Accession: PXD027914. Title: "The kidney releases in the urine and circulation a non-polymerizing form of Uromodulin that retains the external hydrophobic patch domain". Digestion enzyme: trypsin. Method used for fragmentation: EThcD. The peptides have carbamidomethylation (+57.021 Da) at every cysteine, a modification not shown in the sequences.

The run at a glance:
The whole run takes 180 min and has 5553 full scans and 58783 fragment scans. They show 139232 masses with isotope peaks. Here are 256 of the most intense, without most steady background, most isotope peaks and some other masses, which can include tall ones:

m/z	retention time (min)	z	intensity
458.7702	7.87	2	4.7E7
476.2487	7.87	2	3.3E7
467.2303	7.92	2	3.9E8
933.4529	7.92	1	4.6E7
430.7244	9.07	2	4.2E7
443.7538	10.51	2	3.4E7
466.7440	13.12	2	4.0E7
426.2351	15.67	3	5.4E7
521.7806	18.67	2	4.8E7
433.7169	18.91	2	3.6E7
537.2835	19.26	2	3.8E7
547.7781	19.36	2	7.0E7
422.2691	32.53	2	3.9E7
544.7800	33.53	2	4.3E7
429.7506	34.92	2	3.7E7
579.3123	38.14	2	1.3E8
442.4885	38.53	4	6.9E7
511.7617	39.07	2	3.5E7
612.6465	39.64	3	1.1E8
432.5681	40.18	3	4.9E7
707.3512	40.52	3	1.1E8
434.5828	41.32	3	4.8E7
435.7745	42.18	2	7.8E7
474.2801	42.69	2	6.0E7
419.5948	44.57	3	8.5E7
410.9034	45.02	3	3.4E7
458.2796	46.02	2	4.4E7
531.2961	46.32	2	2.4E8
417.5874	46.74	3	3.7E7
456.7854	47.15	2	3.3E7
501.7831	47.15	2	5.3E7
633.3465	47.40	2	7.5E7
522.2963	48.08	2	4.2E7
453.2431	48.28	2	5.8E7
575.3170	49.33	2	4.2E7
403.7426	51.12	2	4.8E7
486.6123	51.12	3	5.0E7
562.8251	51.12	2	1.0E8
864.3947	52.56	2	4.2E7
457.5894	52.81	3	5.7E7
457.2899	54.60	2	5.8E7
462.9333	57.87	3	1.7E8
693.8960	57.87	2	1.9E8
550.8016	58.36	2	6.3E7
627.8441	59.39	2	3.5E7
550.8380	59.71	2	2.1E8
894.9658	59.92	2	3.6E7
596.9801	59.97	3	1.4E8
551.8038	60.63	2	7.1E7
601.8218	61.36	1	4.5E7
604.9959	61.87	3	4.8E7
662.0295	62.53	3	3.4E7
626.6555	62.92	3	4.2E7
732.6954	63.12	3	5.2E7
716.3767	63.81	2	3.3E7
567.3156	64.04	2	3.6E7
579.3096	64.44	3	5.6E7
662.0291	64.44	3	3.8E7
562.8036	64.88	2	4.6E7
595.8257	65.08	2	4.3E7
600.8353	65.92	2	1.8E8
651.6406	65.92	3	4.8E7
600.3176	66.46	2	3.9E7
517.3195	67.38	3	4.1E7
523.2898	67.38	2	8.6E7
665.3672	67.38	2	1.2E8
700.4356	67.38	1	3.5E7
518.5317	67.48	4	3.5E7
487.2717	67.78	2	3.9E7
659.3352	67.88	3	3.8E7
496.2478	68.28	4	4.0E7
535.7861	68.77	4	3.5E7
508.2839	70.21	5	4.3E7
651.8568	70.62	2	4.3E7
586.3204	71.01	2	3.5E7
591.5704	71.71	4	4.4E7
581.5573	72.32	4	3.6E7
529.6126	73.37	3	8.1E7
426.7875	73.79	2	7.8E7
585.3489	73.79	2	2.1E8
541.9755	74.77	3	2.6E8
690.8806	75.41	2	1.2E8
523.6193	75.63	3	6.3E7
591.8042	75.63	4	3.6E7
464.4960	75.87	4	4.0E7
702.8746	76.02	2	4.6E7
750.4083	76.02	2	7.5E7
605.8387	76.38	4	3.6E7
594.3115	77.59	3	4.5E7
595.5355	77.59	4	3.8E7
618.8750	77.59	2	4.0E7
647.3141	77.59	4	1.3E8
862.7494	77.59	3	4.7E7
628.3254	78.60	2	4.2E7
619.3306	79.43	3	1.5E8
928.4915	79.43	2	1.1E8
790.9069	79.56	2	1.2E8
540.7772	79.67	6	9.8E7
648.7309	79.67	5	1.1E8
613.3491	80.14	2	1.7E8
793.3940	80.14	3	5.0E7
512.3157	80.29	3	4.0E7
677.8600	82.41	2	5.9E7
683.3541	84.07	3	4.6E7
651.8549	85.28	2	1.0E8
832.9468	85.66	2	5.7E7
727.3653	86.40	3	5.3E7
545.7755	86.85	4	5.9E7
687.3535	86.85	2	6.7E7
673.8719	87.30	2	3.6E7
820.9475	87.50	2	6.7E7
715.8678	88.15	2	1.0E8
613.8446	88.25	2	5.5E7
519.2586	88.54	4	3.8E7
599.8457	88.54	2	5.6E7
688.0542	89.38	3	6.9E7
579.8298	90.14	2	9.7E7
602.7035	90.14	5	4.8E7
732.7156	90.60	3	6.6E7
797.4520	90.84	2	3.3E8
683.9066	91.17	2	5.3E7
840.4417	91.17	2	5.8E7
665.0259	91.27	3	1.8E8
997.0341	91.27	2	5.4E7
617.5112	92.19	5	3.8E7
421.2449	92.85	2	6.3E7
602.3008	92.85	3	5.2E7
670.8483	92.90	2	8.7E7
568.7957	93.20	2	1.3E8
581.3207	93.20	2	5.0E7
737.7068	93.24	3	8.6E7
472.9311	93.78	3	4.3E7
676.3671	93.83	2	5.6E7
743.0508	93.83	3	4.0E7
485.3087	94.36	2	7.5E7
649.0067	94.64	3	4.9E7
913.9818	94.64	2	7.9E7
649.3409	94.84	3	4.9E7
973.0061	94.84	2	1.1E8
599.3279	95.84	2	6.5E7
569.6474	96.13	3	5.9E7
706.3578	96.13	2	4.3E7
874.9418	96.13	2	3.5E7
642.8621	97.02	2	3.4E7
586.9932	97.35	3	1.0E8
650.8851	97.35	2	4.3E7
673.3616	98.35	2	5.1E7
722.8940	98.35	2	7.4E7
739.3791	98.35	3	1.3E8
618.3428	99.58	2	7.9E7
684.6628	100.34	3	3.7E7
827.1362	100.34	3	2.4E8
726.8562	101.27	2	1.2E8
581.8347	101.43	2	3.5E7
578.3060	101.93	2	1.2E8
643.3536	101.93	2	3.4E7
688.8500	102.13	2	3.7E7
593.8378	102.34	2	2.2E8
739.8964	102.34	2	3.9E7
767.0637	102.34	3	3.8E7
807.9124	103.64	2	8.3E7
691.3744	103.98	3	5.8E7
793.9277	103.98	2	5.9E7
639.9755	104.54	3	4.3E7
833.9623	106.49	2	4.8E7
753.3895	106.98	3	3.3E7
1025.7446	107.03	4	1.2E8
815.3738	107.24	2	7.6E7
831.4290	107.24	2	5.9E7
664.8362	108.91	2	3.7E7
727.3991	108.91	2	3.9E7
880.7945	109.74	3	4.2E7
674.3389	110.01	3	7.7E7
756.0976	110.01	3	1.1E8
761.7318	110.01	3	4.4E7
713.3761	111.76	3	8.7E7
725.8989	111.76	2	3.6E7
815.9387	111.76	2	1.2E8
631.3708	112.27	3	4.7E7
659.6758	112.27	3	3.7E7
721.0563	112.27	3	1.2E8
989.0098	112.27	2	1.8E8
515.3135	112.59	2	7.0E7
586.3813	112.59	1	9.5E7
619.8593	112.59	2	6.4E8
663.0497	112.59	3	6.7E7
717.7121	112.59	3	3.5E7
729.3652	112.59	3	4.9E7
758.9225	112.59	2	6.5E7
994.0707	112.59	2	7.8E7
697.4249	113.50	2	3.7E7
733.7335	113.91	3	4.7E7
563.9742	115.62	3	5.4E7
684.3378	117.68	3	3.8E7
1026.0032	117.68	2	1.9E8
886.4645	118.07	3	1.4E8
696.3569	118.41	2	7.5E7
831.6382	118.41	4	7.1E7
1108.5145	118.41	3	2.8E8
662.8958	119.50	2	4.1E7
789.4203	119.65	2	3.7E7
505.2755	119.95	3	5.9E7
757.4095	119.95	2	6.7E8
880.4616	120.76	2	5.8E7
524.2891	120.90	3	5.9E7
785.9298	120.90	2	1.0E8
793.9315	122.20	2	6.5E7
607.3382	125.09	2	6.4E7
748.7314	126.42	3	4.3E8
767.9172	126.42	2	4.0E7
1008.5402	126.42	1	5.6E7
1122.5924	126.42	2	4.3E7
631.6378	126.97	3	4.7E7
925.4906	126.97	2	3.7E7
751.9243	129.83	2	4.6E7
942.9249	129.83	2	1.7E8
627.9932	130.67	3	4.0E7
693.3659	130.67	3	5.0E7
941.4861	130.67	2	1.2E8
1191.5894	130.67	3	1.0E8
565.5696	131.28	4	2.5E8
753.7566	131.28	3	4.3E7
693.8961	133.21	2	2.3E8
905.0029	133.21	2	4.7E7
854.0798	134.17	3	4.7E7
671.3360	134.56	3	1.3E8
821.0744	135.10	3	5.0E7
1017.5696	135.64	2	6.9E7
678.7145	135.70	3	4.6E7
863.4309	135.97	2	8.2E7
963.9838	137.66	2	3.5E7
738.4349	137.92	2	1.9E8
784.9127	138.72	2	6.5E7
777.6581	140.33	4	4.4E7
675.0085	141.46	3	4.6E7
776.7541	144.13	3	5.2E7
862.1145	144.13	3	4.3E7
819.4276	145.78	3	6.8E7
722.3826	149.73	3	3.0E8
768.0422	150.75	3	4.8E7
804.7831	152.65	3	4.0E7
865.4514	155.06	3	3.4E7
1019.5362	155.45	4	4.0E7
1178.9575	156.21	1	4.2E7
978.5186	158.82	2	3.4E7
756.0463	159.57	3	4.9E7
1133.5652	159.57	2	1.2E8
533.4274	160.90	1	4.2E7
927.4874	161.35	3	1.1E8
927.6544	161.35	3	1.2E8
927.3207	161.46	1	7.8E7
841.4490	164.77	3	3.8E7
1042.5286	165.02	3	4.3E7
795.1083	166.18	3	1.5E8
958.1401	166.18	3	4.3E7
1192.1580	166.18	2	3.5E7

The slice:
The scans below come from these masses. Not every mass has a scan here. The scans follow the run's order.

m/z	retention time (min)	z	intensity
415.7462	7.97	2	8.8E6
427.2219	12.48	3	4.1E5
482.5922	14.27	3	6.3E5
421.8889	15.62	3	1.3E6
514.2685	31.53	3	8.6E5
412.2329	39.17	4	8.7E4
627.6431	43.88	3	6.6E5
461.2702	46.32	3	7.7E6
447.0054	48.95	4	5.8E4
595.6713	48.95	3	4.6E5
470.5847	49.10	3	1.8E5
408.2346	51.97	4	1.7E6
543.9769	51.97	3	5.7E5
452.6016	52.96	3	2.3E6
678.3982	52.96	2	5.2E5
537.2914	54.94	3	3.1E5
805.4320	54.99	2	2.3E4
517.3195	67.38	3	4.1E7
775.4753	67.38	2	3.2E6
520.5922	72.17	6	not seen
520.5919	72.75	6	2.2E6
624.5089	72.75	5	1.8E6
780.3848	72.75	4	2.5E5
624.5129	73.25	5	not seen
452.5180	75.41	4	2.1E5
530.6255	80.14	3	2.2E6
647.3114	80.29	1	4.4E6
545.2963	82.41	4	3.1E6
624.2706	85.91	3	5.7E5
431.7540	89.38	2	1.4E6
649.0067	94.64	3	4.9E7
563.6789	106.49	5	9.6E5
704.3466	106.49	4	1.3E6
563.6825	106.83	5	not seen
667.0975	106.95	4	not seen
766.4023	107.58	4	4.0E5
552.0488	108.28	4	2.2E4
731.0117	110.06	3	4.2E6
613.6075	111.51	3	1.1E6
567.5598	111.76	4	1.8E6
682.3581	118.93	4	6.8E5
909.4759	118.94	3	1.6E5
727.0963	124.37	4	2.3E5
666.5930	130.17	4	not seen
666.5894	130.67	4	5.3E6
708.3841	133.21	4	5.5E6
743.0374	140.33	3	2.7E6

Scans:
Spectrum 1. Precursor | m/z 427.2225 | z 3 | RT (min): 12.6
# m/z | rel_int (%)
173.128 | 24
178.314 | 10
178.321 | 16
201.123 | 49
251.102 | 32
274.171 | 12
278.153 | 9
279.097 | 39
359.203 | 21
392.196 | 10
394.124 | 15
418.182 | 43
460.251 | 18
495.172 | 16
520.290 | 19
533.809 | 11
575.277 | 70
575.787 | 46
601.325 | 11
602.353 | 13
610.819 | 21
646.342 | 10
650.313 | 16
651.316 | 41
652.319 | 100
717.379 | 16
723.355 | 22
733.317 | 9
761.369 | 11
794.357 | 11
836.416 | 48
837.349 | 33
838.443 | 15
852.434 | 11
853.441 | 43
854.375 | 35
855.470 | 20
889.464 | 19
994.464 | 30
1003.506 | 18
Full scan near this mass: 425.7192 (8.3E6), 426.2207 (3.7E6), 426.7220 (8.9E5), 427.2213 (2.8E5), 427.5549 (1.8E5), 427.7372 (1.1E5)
Identified fragments:
274.171	y4++
278.153	c2
392.196	c3
520.290	c4
575.787	c9++
646.342	z5
733.317	b6
761.369	z6
889.464	z7
994.464	c8
1003.506	z8
Putative IDs:
  M[Oxidation]INKDDPFRK - 99%
Further peaks fit a co-eluting peptide: DYDTPSR (2+, m/z 427.19): b2 279.097, y3 359.203, b3 394.124, y4 460.251, b4 495.172, y5 575.277

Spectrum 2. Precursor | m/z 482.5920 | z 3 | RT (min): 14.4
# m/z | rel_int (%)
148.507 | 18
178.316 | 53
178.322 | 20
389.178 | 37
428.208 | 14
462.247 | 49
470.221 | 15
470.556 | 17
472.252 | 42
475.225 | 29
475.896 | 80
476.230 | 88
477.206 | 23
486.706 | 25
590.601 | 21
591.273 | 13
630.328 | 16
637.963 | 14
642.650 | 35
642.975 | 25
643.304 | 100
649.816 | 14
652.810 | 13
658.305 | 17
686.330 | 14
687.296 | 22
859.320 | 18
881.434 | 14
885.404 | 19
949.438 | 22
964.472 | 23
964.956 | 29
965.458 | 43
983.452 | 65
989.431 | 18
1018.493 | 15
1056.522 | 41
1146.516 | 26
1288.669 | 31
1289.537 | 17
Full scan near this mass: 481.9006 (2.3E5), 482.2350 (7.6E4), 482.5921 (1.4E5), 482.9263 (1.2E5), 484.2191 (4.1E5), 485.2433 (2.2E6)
Identified fragments:
630.328	z6
881.434	z8
1018.493	z9
1288.669	c12
Putative IDs:
  VALQHNHITDAAR - 90%

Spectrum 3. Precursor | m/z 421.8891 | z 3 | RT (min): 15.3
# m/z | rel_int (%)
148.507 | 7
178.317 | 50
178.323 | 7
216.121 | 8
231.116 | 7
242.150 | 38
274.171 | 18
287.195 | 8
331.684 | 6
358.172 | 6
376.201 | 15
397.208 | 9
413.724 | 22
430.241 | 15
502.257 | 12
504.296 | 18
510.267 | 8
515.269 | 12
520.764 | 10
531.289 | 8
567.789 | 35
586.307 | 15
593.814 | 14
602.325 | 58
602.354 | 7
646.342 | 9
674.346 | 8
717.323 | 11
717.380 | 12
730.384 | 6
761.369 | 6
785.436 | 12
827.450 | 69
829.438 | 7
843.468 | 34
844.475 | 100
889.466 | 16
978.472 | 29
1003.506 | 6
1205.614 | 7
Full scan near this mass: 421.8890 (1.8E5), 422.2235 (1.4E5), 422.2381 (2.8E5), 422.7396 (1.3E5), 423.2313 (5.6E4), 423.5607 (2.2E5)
Compared with scan 1, the neutral mass is about 16.00 Da lighter. Shared peaks include that scan's y4++, z5, z6, z7 and z8. Shifted by that mass, divided by the ion's charge: scan 1's b6 to 717.323, c3 to 376.201, c4 to 504.296, c8 to 978.472, c9++ to 567.789.
Identified fragments:
274.171	y4++
287.195	z2
331.684	y5++
358.172	int NKD
376.201	c3
502.257	z8++
504.296	c4
510.267	y8++
567.789	c9++
646.342	z5
717.323	b6
761.369	z6
889.466	z7
978.472	c8
1003.506	z8
Putative IDs:
  MINKDDPFRK - 99%

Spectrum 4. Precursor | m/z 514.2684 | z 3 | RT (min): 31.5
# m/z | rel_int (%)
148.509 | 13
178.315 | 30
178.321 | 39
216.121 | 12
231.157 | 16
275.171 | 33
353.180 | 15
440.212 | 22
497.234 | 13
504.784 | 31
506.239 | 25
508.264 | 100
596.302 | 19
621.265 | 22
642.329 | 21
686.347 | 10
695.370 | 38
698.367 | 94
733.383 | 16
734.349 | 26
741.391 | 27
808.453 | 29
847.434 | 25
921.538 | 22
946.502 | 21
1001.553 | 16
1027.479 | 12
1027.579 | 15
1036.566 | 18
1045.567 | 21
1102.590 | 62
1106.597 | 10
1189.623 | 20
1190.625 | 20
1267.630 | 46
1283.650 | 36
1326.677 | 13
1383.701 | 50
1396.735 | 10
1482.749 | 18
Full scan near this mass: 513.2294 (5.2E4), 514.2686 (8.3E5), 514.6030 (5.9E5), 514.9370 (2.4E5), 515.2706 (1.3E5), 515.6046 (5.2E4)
Identified fragments:
216.121	z2
275.171	c2
353.180	z3
440.212	z4
497.234	z5
506.239	c4
508.264	p-H2O+++
596.302	z6
621.265	c5
642.329	y12++
695.370	z7
698.367	z13++
734.349	c6
808.453	z8
847.434	c7
921.538	z9
946.502	c8
1036.566	z10
1045.567	c9
1102.590	c10
1189.623	c11
1190.625	c11 isotope
1267.630	z12
1283.650	y12
1326.677	c12
1383.701	c13
1396.735	z13+H
Putative IDs:
  EKACDLIVVGSHGR - 99%

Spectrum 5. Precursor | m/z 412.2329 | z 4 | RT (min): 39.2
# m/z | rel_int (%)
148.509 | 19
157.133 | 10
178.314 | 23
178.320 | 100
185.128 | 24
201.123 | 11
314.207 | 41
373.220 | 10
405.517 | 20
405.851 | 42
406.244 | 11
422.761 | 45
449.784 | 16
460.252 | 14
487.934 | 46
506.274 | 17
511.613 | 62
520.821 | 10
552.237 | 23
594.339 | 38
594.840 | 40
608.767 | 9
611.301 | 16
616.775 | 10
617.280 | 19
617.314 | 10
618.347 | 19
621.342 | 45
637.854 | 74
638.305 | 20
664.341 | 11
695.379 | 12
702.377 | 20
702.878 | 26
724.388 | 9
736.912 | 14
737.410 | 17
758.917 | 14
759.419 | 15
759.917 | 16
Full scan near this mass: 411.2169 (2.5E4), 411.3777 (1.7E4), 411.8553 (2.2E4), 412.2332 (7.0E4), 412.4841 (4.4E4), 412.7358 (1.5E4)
Identified fragments:
157.133	a2
185.128	b2
373.220	z3
406.244	c4
422.761	c8++
460.252	z4
487.934	y13+++
511.613	y14+++
520.821	c10++
594.339	c11++
594.840	c11++ isotope
621.342	z11++
637.854	c12++
702.377	c13++
702.878	c13++ isotope
758.917	c14++
759.419	c14++ isotope
759.917	c14++ 2nd isotope
Putative IDs:
  IAGFRPGKVPM[Oxidation]SEIK - 99%

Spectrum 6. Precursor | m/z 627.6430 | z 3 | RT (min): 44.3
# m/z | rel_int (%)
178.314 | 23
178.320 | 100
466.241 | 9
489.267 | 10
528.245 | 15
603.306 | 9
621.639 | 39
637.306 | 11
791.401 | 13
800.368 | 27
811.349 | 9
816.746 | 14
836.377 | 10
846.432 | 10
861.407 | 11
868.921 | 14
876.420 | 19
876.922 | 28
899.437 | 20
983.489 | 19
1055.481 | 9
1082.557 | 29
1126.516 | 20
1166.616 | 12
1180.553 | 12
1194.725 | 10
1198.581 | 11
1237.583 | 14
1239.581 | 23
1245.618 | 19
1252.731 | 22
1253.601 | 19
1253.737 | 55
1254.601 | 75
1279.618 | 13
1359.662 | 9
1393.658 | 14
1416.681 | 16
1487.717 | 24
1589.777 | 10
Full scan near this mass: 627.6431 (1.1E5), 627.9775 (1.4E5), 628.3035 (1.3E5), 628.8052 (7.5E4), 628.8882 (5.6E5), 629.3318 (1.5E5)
Identified fragments:
466.241	z4
489.267	c4
603.306	c5
621.639	p-H2O+++
637.306	z6
800.368	z7
846.432	c8
868.921	z16++
876.420	c16++
876.922	y16++
899.437	z8
983.489	c9
1082.557	c10
1245.618	c11
1279.618	z12
1359.662	c12
1393.658	z13
1416.681	c13
1487.717	c14
Putative IDs:
  QTLENSGVHVYNGATYK - 99%

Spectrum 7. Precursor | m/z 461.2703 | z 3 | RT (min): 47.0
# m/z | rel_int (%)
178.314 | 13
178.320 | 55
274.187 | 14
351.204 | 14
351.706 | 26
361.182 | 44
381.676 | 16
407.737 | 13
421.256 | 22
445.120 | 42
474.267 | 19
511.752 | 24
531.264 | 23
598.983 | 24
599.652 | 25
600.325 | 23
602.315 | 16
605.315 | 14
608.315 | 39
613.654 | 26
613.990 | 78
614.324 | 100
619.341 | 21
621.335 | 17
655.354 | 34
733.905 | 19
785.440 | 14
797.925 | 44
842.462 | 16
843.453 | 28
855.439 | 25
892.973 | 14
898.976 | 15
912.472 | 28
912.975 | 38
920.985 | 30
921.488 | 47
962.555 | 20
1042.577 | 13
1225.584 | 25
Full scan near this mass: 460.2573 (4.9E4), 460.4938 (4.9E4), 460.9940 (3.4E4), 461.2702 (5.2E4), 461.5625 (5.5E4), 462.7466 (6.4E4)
Identified fragments:
274.187	c3
421.256	c4
614.324	b6-NH3
619.341	z12++
785.440	c7
842.462	c8
912.472	b9
962.555	z9
1042.577	c10
Putative IDs:
  KGAFNLHGSLLPK - 99%
Further peaks fit a co-eluting peptide: KDSTGICFIGER (3+, m/z 461.56): y3 361.182, y4 474.267, b6 602.315, y5 621.335

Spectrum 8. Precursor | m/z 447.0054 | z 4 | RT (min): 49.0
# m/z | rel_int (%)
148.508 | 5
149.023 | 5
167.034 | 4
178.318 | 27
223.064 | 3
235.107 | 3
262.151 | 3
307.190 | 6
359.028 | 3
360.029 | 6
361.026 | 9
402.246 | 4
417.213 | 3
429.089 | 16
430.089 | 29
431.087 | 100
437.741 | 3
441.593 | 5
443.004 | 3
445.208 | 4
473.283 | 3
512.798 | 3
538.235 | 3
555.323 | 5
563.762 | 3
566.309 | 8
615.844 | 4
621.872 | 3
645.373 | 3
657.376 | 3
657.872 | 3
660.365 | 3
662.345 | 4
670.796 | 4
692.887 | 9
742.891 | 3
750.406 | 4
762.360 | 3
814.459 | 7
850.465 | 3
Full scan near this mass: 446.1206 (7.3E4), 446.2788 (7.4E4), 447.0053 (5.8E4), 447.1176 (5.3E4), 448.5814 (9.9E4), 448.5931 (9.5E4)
Identified fragments:
402.246	c3
473.283	c4
555.323	b5
566.309	y10++
615.844	y11++
657.376	c12++
657.872	c12++ isotope
692.887	z13++
750.406	c14++
Putative IDs:
  RLDAVVNQVTISDARK - 90%

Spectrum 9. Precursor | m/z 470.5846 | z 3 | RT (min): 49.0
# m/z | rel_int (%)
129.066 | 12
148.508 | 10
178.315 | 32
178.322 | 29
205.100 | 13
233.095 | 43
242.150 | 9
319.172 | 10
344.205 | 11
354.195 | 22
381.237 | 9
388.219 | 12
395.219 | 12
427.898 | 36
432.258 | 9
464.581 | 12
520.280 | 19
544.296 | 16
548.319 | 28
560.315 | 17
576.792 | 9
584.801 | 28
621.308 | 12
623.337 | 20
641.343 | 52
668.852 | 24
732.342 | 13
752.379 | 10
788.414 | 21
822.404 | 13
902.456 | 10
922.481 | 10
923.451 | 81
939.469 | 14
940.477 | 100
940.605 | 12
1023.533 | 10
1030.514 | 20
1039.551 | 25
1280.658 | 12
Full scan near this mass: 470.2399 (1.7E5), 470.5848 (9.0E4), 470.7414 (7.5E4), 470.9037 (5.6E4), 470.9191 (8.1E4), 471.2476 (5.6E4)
Identified fragments:
129.066	b2
242.150	b3
381.237	z3
388.219	c4
427.898	y12+++
464.581	p-H2O+++
520.280	y10++
576.792	z11++
584.801	y11++
623.337	z6
641.343	y12++
668.852	z13++
752.379	z7
788.414	c8
902.456	c9
922.481	z9
1023.533	z10
1030.514	c11
1039.551	y10
1280.658	c13
Putative IDs:
  GALETIGENAGHIK - 99%
Further peaks fit a co-eluting peptide: TMFQLSGR (2+, m/z 470.24): b2 233.095, y3 319.172, y4 432.258, y5 560.315, b5 621.308

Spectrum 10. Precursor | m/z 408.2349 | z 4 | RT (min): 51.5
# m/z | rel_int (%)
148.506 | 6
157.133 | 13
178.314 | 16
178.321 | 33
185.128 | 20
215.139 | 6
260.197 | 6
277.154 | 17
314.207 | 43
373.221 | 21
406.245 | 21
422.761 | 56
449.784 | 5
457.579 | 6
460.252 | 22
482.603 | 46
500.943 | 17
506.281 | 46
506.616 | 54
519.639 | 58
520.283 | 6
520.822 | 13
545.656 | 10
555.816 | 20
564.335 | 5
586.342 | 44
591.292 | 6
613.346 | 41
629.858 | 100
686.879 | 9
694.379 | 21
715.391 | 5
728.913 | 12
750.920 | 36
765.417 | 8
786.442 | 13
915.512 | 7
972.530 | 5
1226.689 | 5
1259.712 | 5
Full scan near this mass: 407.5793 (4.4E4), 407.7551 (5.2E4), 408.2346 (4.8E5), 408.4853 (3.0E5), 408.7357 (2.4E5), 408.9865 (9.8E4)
Compared with scan 5, the neutral mass is about 15.99 Da lighter. Shared peaks include scan 5's b2, c4, c8++, c10++, z3 and z4. Shifted by that mass, divided by the ion's charge: scan 5's c11++ to 586.342, c12++ to 629.858, c13++ to 694.379, c14++ to 750.920, y13+++ to 482.603.
Identified fragments:
157.133	a2
185.128	b2
260.197	y2
373.221	z3
406.245	c4
422.761	c8++
457.579	b13+++
460.252	z4
482.603	y13+++
506.281	y14+++
506.616	y14+++ isotope
520.822	c10++
586.342	c11++
591.292	z5
613.346	z11++
629.858	c12++
686.879	z12++
694.379	c13++
715.391	z13++
750.920	c14++
915.512	z8
972.530	z9
1226.689	z11+H
Putative IDs:
  IAGFRPGKVPMSEIK - 99%

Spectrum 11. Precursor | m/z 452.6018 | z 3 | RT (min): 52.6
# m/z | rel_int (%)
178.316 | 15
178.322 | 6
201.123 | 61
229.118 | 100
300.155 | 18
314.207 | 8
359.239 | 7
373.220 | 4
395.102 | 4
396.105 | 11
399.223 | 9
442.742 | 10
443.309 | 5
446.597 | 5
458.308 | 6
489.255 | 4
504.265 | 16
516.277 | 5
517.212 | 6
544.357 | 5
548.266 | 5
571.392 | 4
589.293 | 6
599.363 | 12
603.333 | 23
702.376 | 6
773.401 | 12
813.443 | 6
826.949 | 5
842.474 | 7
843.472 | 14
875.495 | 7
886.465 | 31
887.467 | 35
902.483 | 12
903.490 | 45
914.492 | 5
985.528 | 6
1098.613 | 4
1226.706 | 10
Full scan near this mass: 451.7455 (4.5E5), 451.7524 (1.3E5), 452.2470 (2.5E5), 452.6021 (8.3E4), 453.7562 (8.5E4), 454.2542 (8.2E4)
Identified fragments:
443.309	z4
446.597	p-H2O+++
544.357	z5
599.363	y11++
813.443	c8
914.492	c9
985.528	c10
1098.613	c11
1226.706	c12
Putative IDs:
  ASNLPAIETALKK - 90%

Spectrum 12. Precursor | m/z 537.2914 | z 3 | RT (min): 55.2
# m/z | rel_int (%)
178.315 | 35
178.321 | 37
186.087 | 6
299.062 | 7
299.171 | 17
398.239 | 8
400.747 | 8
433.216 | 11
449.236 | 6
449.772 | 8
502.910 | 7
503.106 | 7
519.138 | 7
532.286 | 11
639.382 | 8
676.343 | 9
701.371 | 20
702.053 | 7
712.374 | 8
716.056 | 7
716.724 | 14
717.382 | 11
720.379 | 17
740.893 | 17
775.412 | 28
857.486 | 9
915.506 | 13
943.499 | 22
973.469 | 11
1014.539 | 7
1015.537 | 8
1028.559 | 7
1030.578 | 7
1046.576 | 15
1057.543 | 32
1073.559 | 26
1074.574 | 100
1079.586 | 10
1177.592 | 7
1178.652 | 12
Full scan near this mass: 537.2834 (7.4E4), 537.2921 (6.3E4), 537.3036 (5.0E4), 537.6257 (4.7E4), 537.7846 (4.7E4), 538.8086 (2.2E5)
Identified fragments:
433.216	z5
449.236	y5
532.286	z6
712.374	c14++
720.379	y14++
740.893	c15++
1079.586	c10
1177.592	z12
1178.652	c11
Putative IDs:
  VAFVAKPADYVASSGK - 90%

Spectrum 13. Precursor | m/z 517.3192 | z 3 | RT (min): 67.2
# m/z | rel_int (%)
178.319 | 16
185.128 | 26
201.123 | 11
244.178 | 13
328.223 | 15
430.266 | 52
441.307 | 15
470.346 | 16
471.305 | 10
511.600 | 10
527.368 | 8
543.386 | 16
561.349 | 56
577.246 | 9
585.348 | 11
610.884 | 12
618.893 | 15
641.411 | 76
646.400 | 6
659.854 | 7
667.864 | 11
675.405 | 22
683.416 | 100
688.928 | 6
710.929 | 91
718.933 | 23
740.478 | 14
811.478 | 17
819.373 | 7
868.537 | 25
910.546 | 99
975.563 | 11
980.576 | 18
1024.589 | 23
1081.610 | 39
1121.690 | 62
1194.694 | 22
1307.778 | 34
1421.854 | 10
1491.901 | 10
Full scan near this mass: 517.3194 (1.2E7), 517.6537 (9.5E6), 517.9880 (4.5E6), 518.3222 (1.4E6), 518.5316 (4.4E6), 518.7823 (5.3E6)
Identified fragments:
185.128	b2
244.178	z2
430.266	c4
470.346	z4
527.368	z5
543.386	y5
561.349	z10++
610.884	z11++
618.893	y11++
641.411	z6
675.405	z12++
683.416	c6
710.929	c13++
718.933	y13++
740.478	z7
811.478	c7
868.537	z8
910.546	c8
1024.589	c9
1081.610	c10
1121.690	z10
1194.694	c11
1307.778	c12
1421.854	z13+H
Putative IDs:
  IAEVRPQVNGIILK - 99%

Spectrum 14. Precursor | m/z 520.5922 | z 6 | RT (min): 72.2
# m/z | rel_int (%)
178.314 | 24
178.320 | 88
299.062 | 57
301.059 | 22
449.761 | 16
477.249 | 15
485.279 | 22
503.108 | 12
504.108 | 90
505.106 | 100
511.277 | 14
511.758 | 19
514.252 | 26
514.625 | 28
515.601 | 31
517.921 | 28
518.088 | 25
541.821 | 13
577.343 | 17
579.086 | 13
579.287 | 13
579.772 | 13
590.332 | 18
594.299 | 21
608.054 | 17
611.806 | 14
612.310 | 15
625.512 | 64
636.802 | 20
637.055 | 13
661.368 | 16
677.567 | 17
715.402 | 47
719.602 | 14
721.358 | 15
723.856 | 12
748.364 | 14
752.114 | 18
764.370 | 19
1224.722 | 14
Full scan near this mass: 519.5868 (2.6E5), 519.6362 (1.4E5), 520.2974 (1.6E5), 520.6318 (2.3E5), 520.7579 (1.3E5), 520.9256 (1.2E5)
Identified fragments:
577.343	z5
579.287	z11++
721.358	c20+++
764.370	c21+++
Putative IDs:
  VEAFNNAQEHFVSHVHVGAAEDHYLAVK - 60%

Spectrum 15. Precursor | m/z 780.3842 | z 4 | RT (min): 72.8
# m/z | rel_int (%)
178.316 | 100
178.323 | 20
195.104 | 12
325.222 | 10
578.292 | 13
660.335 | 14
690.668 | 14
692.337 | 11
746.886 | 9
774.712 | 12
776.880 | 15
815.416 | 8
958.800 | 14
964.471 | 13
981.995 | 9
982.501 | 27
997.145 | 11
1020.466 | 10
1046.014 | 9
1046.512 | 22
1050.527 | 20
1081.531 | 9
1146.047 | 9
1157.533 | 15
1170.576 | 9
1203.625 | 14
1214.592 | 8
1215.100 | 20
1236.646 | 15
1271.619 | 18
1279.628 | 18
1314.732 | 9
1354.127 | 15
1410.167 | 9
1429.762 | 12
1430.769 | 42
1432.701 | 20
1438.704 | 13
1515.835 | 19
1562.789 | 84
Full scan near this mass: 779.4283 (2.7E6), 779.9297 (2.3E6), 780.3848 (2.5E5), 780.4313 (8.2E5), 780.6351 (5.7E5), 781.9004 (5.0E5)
Identified fragments:
578.292	c5
660.335	y18+++
692.337	c6
746.886	z14++
815.416	z15++
958.800	z26+++
964.471	b17-H2O++
981.995	c17++
997.145	c27+++
1020.466	c9
1046.014	c19++
1050.527	z19++
1081.531	c20++
1146.047	c21++
1157.533	c10
1214.592	z22++
1215.100	z22++ isotope
1271.619	z23++
1279.628	y23++
1410.167	y25++
Putative IDs:
  VEAFNNAQEHFVSHVHVGAAEDHYLAVK - 90%

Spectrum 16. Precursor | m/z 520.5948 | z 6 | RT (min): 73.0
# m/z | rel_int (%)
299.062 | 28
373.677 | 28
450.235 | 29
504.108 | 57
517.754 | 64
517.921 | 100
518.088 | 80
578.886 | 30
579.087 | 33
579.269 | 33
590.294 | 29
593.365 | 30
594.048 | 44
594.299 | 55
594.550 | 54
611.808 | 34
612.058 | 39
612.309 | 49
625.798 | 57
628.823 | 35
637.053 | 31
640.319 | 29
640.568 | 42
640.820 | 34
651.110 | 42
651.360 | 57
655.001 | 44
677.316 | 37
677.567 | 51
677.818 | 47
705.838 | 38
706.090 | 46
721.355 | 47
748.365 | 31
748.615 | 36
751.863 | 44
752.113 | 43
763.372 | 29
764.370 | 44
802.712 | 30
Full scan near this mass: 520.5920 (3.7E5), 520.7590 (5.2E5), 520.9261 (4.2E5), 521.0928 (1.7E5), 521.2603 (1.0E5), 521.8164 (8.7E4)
Identified fragments:
517.754	p-NH3^6
517.921	p-NH3^6 isotope
518.088	p-NH3^6 2nd isotope
579.269	c10++
593.365	y5
628.823	z12++
721.355	c20+++
763.372	c7
764.370	c21+++
802.712	c22+++
Putative IDs:
  VEAFNNAQEHFVSHVHVGAAEDHYLAVK - 90%

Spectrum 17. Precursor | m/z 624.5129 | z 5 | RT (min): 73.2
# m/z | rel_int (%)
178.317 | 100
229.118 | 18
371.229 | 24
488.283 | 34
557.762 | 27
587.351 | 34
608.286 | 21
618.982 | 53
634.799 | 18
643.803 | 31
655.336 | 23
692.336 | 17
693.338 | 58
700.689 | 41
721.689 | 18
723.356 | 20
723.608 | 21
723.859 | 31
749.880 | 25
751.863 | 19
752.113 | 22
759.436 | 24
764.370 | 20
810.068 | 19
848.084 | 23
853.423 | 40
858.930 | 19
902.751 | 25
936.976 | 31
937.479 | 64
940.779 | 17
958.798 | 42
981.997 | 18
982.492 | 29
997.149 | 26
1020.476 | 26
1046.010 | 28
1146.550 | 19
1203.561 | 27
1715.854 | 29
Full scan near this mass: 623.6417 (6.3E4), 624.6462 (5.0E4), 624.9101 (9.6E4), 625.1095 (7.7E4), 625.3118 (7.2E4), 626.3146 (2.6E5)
Same neutral mass as scan 15, in a different charge state and at about the same time. The peaks in common include scan 15's c6, c9, c19++, c27+++ and z26+++.
Identified fragments:
229.118	b2
692.336	c6
700.689	z19+++
764.370	c21+++
810.068	z22+++
848.084	z23+++
853.423	y23+++
858.930	z16++
902.751	c24+++
958.798	z26+++
997.149	c27+++
1020.476	c9
1046.010	c19++
1203.561	c22++
1715.854	y16-NH3
Putative IDs:
  VEAFNNAQEHFVSHVHVGAAEDHYLAVK - 90%

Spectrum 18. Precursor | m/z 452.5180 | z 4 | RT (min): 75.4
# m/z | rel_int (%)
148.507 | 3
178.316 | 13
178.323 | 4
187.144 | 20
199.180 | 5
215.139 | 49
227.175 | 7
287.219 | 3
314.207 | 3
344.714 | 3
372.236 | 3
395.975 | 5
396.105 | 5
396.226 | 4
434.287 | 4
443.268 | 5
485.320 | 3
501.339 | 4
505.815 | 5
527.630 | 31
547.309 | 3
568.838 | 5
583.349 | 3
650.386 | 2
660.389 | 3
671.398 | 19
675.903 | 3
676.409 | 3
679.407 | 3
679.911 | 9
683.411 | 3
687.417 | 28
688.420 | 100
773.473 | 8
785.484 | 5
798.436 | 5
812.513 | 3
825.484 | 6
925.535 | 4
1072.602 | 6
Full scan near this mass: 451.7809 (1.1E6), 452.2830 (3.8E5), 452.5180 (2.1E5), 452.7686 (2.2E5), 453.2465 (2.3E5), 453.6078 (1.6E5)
Identified fragments:
199.180	a2
227.175	b2
395.975	y13++++
396.226	y13++++ isotope
505.815	c9++
527.630	y13+++
568.838	z9++
675.903	c12++
676.409	c12++ isotope
798.436	z6
825.484	c14++
Putative IDs:
  IIPTTELPKKPDWIR - 90%

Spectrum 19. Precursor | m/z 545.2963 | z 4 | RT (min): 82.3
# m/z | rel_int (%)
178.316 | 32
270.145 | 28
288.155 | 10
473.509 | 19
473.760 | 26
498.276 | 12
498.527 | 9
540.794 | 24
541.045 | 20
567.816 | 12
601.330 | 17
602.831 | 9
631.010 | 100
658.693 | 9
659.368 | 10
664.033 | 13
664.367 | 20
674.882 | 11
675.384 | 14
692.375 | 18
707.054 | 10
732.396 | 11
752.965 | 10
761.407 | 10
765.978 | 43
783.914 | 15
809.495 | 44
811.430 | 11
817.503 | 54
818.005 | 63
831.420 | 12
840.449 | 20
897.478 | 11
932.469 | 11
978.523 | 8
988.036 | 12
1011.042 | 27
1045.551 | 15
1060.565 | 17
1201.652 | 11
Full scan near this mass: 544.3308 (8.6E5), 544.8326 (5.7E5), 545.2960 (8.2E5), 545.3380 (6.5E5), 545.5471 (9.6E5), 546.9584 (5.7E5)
Identified fragments:
270.145	b3-H2O
288.155	b3
473.509	y17++++
473.760	y17++++ isotope
498.276	y4-H2O
540.794	p-H2O++++
541.045	p-NH3++++
567.816	z9++
601.330	c12++
631.010	y17+++
658.693	z18+++
659.368	c7
664.033	y18+++
664.367	y18+++ isotope
674.882	z11++
675.384	z11++ isotope
692.375	z19+++
732.396	z12++
783.914	c15++
811.430	z14++
831.420	c9
840.449	c16++
897.478	y16++
932.469	c10
978.523	z8
1011.042	c19++
1045.551	c11
1201.652	c12
Putative IDs:
  STVPVGTGDTLRDHILNNLR - 99%

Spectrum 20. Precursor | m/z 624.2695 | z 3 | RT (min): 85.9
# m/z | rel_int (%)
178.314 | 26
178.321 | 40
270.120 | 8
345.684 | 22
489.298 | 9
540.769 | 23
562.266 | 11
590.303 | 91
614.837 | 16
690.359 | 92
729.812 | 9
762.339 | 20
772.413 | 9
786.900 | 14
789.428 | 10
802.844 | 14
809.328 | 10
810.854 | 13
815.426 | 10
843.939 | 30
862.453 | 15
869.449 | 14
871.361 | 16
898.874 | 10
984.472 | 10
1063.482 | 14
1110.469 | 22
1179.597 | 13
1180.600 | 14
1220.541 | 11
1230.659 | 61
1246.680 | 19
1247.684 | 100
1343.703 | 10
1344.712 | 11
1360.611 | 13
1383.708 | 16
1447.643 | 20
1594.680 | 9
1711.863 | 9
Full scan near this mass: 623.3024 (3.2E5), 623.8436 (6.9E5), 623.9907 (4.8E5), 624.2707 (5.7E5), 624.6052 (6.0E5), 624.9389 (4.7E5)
Identified fragments:
562.266	c4
762.339	z6
802.844	z13++
809.328	c6
810.854	y13++
871.361	c14++
1063.482	z9
1110.469	c9
1360.611	c11
1447.643	c12
1594.680	c13
Putative IDs:
  YSFFCSFPGHISM[Oxidation]M[Oxidation]K - 99%

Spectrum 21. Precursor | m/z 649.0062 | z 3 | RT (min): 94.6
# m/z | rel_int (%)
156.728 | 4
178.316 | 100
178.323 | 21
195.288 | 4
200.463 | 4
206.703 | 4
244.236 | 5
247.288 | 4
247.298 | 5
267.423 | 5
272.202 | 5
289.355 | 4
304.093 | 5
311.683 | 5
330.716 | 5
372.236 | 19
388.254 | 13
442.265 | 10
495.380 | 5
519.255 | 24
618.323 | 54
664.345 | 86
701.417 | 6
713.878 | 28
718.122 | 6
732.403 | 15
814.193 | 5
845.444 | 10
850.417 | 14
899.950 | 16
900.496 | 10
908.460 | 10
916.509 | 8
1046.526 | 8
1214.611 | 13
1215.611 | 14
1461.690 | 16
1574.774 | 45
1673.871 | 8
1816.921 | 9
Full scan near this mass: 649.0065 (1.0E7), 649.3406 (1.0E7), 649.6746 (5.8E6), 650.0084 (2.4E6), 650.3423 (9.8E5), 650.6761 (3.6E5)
Identified fragments:
372.236	z4
388.254	y4
519.255	b5
618.323	b6
664.345	y14++
701.417	y7
713.878	y15++
732.403	c7
900.496	z10
916.509	y10
1046.526	c10
1214.611	z13
1215.611	z13+H
1461.690	c15
1574.774	c16
1673.871	z17+H
Putative IDs:
  AGQYVVPNAESGAEALAAVK - 90%

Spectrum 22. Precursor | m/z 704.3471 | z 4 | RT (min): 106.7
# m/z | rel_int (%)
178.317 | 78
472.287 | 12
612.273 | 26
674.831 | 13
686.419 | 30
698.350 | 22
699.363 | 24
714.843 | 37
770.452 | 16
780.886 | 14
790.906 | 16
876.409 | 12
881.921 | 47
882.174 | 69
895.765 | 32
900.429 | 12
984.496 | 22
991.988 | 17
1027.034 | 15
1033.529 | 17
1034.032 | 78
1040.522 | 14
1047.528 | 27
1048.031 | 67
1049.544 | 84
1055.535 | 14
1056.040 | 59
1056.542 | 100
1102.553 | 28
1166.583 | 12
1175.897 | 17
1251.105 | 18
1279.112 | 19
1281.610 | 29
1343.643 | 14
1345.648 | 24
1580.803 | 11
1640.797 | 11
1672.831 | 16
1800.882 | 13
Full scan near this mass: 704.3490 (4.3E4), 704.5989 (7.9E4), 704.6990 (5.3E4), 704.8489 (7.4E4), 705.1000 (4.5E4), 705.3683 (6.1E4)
Identified fragments:
612.273	c5
674.831	z11++
790.906	c14++
895.765	c23+++
900.429	z23+++
1040.522	c9
1102.553	z19++
1166.583	z20++
1279.112	c22++
1281.610	z22++
1580.803	c14
1800.882	c16
Putative IDs:
  VHDDQFPLAEVQALGYHVYYHGQK - 90%

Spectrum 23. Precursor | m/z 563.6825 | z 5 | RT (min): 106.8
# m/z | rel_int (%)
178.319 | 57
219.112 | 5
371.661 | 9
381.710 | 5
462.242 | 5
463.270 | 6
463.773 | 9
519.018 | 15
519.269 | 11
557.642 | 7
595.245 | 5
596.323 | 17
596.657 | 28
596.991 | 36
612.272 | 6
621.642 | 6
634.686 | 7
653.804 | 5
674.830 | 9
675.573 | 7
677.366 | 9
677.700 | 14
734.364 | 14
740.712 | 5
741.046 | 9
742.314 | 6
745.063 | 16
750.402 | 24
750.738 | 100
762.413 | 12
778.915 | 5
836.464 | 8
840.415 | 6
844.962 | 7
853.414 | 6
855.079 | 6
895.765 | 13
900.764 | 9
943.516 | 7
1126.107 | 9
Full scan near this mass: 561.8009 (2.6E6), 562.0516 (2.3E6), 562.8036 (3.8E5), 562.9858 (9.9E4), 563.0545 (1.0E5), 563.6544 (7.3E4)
Same neutral mass as scan 22, at another charge and at about the same time. Recurring here: that scan's c5, c23+++ and z11++.
Identified fragments:
371.661	b6++
595.245	b5
612.272	c5
621.642	y16+++
674.830	z11++
734.364	c13++
740.712	y19+++
741.046	y19+++ isotope
742.314	b6
895.765	c23+++
Putative IDs:
  VHDDQFPLAEVQALGYHVYYHGQK - 60%

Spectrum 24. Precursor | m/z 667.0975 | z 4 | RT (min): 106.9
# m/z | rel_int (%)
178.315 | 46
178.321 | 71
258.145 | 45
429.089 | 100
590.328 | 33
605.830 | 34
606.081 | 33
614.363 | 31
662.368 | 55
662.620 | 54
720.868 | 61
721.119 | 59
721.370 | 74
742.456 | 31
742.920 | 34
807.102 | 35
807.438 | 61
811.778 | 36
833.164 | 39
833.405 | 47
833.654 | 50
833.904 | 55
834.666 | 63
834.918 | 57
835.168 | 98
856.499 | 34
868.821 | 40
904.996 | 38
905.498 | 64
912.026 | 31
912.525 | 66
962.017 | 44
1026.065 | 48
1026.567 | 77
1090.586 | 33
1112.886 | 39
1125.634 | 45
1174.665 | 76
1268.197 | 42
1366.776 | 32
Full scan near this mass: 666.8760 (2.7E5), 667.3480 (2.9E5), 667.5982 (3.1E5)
Identified fragments:
258.145	y2-NH3
807.102	y23+++
807.438	y23+++ isotope
Putative IDs:
  DMPVTVAVDSKGESVHITGPAIWQK - 60%

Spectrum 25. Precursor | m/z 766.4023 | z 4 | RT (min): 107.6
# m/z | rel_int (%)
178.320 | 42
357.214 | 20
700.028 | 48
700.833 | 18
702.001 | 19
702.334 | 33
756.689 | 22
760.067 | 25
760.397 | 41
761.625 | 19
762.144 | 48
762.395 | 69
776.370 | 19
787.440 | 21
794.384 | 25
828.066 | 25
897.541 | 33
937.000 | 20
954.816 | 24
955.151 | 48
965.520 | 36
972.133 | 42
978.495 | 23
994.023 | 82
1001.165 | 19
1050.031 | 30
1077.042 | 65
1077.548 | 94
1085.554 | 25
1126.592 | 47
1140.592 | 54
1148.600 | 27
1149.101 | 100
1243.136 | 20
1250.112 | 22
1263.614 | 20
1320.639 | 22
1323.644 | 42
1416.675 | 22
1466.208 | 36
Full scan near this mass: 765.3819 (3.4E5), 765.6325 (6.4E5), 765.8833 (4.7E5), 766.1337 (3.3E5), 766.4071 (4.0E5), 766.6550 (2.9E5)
Identified fragments:
700.028	b20+++
762.144	p-NH3++++
762.395	p-NH3++++ isotope
787.440	c15++
937.000	c18++
954.816	z26+++
955.151	z26+++ isotope
965.520	y8
978.495	c27+++
994.023	c19++
1050.031	z19++
1077.548	z9
1243.136	c23++
Putative IDs:
  ALEVHEGLVHVGTTLNGQNQPICTFLSK - 90%

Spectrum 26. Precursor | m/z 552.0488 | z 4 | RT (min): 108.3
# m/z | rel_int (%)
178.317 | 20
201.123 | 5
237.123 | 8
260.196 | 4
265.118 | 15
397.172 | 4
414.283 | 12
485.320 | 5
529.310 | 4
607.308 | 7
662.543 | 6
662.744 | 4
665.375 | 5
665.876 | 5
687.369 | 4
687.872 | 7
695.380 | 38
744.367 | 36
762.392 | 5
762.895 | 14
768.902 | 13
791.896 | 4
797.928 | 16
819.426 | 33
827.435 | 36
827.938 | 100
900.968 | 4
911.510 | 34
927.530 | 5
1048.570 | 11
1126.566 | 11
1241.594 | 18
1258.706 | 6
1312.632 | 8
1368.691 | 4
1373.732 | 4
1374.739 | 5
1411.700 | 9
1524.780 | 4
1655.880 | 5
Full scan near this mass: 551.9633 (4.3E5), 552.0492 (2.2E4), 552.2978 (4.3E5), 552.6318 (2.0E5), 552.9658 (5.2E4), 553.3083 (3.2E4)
Identified fragments:
260.196	z2+H
900.968	c15++
Putative IDs:
  LFELFEEAERPEPPVFKK - 60%

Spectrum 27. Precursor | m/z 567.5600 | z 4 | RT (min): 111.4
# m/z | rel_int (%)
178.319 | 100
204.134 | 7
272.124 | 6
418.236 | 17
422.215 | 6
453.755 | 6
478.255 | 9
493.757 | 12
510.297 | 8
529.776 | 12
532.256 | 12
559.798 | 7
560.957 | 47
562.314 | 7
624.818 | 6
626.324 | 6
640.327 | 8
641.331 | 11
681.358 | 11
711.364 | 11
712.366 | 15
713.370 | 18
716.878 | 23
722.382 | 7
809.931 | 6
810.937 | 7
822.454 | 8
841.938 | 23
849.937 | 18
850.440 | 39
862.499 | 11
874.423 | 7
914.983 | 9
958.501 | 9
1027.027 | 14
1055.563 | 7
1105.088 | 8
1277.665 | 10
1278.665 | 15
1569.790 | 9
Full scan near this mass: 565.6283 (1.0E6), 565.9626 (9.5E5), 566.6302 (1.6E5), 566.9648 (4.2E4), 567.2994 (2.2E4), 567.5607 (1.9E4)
Identified fragments:
418.236	b8++
453.755	b9++
478.255	y13+++
510.297	b10++
624.818	y11++
626.324	c6
681.358	y12++
716.878	y13++
722.382	b7
914.983	z17++
958.501	z18++
1027.027	z19++
1055.563	c20++
Putative IDs:
  VVHSADLIALDAVEEGGIFRR - 90%

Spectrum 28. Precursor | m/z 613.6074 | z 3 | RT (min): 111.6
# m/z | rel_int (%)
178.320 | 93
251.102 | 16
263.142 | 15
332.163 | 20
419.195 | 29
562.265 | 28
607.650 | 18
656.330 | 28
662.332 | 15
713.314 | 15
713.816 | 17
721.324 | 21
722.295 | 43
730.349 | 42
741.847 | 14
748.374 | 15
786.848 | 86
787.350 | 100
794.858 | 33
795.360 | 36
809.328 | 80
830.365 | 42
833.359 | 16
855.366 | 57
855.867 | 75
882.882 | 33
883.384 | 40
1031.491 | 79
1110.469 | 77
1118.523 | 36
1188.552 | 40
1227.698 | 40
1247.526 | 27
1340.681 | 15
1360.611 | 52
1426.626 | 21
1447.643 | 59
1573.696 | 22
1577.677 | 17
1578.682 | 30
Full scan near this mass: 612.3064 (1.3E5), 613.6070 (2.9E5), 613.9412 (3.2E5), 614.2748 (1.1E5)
Compared with scan 20, this peptide measures about 31.99 Da lighter. Shared peaks include that scan's c4, c6, c9, c11 and c12. Shifted by that mass, divided by the ion's charge: scan 20's c14++ to 855.366, y13++ to 794.858, z6 to 730.349, z9 to 1031.491, z13++ to 786.848.
Identified fragments:
251.102	b2
263.142	z2+H
332.163	int ISM
562.265	c4
713.314	z12++
713.816	z12++ isotope
721.324	y12++
722.295	c5
730.349	z6
786.848	z13++
787.350	z13++ isotope
794.858	y13++
795.360	y13++ isotope
809.328	c6
830.365	z14++
855.366	c14++
855.867	c14++ isotope
1031.491	z9
1110.469	c9
1118.523	z10
1247.526	c10
1360.611	c11
1426.626	z12+H
1447.643	c12
1573.696	z13+H
1577.677	c13-H
1578.682	c13
Putative IDs:
  YSFFCSFPGHISMMK - 99%

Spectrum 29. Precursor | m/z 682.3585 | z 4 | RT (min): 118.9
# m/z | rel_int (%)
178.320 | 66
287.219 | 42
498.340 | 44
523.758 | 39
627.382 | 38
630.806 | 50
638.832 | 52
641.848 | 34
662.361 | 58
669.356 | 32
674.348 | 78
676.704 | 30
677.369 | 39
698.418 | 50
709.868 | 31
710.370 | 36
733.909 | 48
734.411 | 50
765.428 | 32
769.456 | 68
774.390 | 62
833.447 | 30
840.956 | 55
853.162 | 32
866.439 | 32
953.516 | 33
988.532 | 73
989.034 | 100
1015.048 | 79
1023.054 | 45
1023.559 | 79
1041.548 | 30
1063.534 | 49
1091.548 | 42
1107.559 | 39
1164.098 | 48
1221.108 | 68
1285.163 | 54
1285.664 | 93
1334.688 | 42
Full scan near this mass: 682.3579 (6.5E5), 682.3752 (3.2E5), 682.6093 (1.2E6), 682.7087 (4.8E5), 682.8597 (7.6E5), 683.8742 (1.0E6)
Identified fragments:
287.219	c2
523.758	b8++
627.382	y5
630.806	b10++
641.848	y10++
662.361	c5
669.356	z11++
677.369	y11++
733.909	y12++
734.411	y12++ isotope
840.956	y14++
866.439	z21+++
953.516	z16++
1041.548	y17++
1063.534	c8
1107.559	c18++
1164.098	c19++
1221.108	z20++
1285.163	c21++
1285.664	c21++ isotope
Putative IDs:
  LRYPDCQIDVLAPEWSRPILER - 99%

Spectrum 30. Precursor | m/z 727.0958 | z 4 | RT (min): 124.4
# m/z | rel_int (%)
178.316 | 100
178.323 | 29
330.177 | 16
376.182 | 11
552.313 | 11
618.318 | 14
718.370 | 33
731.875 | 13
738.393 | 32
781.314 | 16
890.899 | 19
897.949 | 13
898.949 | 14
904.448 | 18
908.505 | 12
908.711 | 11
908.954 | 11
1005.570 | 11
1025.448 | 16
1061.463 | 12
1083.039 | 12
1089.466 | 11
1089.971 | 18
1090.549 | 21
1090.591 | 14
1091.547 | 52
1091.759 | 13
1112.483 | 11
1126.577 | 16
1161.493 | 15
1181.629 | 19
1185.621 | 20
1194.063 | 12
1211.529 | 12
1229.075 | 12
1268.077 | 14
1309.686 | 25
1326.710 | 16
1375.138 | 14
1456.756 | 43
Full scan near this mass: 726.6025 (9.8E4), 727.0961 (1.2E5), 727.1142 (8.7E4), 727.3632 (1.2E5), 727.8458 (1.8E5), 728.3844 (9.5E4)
Identified fragments:
890.899	c14++
897.949	z15++
1089.466	c17++
1089.971	c17++ isotope
1112.483	c9
1126.577	z10
1161.493	c19++
1194.063	z20++
Putative IDs:
  ITQCAMFDQFPWTHHMESGVLLTR - 60%

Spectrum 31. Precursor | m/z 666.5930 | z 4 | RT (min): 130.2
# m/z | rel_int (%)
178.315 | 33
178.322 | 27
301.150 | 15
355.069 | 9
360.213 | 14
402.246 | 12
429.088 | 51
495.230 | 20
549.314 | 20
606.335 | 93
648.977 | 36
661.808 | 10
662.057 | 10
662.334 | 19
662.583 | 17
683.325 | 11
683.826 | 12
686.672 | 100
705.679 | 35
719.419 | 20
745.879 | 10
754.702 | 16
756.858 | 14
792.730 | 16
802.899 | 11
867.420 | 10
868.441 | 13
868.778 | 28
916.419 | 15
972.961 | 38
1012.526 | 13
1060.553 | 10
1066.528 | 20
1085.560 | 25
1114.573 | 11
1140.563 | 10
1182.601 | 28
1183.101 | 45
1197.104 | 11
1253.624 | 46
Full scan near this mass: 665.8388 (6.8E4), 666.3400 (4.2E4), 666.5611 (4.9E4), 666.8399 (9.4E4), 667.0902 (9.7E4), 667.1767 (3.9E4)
Identified fragments:
301.150	c3
360.213	y6++
402.246	y3
495.230	c5
549.314	y4
606.335	y5
648.977	b18+++
662.334	p-NH3++++
662.583	p-NH3++++ isotope
686.672	b19+++
705.679	b20+++
719.419	y6
745.879	c14++
754.702	b21+++
802.899	c15++
867.420	c16++
916.419	b17++
972.961	b18++
1060.553	z9
1066.528	c20++
1085.560	z19++
1182.601	z21++
1183.101	z21++ isotope
1253.624	c23++
Putative IDs:
  DAPHGFAVTHAQQLNEDLLGFLNR - 90%

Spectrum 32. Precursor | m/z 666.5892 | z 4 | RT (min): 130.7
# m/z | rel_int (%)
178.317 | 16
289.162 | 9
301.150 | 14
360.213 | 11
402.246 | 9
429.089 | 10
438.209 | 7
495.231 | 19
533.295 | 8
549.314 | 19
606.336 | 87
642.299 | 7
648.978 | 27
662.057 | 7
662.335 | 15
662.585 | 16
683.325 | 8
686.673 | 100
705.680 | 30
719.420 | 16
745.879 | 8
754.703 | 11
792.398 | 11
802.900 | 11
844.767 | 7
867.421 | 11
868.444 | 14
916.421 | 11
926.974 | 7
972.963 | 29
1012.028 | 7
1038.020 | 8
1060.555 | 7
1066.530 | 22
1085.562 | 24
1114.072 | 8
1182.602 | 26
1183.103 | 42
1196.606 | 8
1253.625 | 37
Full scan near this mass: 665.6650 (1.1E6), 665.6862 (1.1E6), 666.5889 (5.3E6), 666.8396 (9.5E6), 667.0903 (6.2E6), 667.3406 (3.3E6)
The same precursor as scan 31. The peaks in common include that scan's y3, y4, y5, y6, y6++, z9, z19++ and z21++.
Identified fragments:
289.162	y2
301.150	c3
360.213	y6++
402.246	y3
438.209	c4
495.231	c5
533.295	z4
549.314	y4
606.336	y5
642.299	c6
648.978	b18+++
662.335	p-NH3++++
662.585	p-NH3++++ isotope
686.673	b19+++
705.680	b20+++
719.420	y6
745.879	c14++
754.703	b21+++
792.398	b22+++
802.900	c15++
844.767	z23+++
867.421	c16++
916.421	b17++
926.974	z16++
972.963	b18++
1012.028	z18++
1038.020	c19++
1060.555	z9
1066.530	c20++
1085.562	z19++
1114.072	z20++
1182.602	z21++
1183.103	z21++ isotope
1196.606	c22++
1253.625	c23++
Putative IDs:
  DAPHGFAVTHAQQLNEDLLGFLNR - 99%

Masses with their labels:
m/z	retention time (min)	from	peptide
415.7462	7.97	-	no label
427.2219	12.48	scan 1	M[Oxidation]INKDDPFRK
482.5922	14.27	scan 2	VALQHNHITDAAR
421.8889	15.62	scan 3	MINKDDPFRK
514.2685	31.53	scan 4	EKACDLIVVGSHGR
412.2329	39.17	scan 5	IAGFRPGKVPM[Oxidation]SEIK
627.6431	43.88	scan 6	QTLENSGVHVYNGATYK
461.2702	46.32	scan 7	KGAFNLHGSLLPK
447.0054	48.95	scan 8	RLDAVVNQVTISDARK
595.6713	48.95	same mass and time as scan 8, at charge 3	RLDAVVNQVTISDARK
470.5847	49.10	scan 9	GALETIGENAGHIK
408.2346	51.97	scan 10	IAGFRPGKVPMSEIK
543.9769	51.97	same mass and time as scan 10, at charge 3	IAGFRPGKVPMSEIK
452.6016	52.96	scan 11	ASNLPAIETALKK
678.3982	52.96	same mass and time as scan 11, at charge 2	ASNLPAIETALKK
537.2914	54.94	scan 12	VAFVAKPADYVASSGK
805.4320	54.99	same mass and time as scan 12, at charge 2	VAFVAKPADYVASSGK
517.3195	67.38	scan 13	IAEVRPQVNGIILK
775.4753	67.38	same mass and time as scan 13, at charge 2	IAEVRPQVNGIILK
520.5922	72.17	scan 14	VEAFNNAQEHFVSHVHVGAAEDHYLAVK (uncertain)
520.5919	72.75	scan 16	VEAFNNAQEHFVSHVHVGAAEDHYLAVK
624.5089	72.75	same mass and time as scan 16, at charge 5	VEAFNNAQEHFVSHVHVGAAEDHYLAVK
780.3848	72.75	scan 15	VEAFNNAQEHFVSHVHVGAAEDHYLAVK
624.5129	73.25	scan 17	VEAFNNAQEHFVSHVHVGAAEDHYLAVK
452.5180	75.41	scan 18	IIPTTELPKKPDWIR
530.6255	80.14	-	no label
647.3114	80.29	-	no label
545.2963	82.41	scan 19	STVPVGTGDTLRDHILNNLR
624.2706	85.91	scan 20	YSFFCSFPGHISM[Oxidation]M[Oxidation]K
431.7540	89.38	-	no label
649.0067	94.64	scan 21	AGQYVVPNAESGAEALAAVK
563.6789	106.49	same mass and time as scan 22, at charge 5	VHDDQFPLAEVQALGYHVYYHGQK
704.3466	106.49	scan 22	VHDDQFPLAEVQALGYHVYYHGQK
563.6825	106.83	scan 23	VHDDQFPLAEVQALGYHVYYHGQK (uncertain)
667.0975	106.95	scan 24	DMPVTVAVDSKGESVHITGPAIWQK (uncertain)
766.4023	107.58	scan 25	ALEVHEGLVHVGTTLNGQNQPICTFLSK
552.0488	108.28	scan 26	LFELFEEAERPEPPVFKK (uncertain)
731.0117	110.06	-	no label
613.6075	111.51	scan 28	YSFFCSFPGHISMMK
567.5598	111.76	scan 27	VVHSADLIALDAVEEGGIFRR
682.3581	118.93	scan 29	LRYPDCQIDVLAPEWSRPILER
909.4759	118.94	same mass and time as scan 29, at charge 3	LRYPDCQIDVLAPEWSRPILER
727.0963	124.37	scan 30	ITQCAMFDQFPWTHHMESGVLLTR (uncertain)
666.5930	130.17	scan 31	DAPHGFAVTHAQQLNEDLLGFLNR
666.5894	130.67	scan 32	DAPHGFAVTHAQQLNEDLLGFLNR
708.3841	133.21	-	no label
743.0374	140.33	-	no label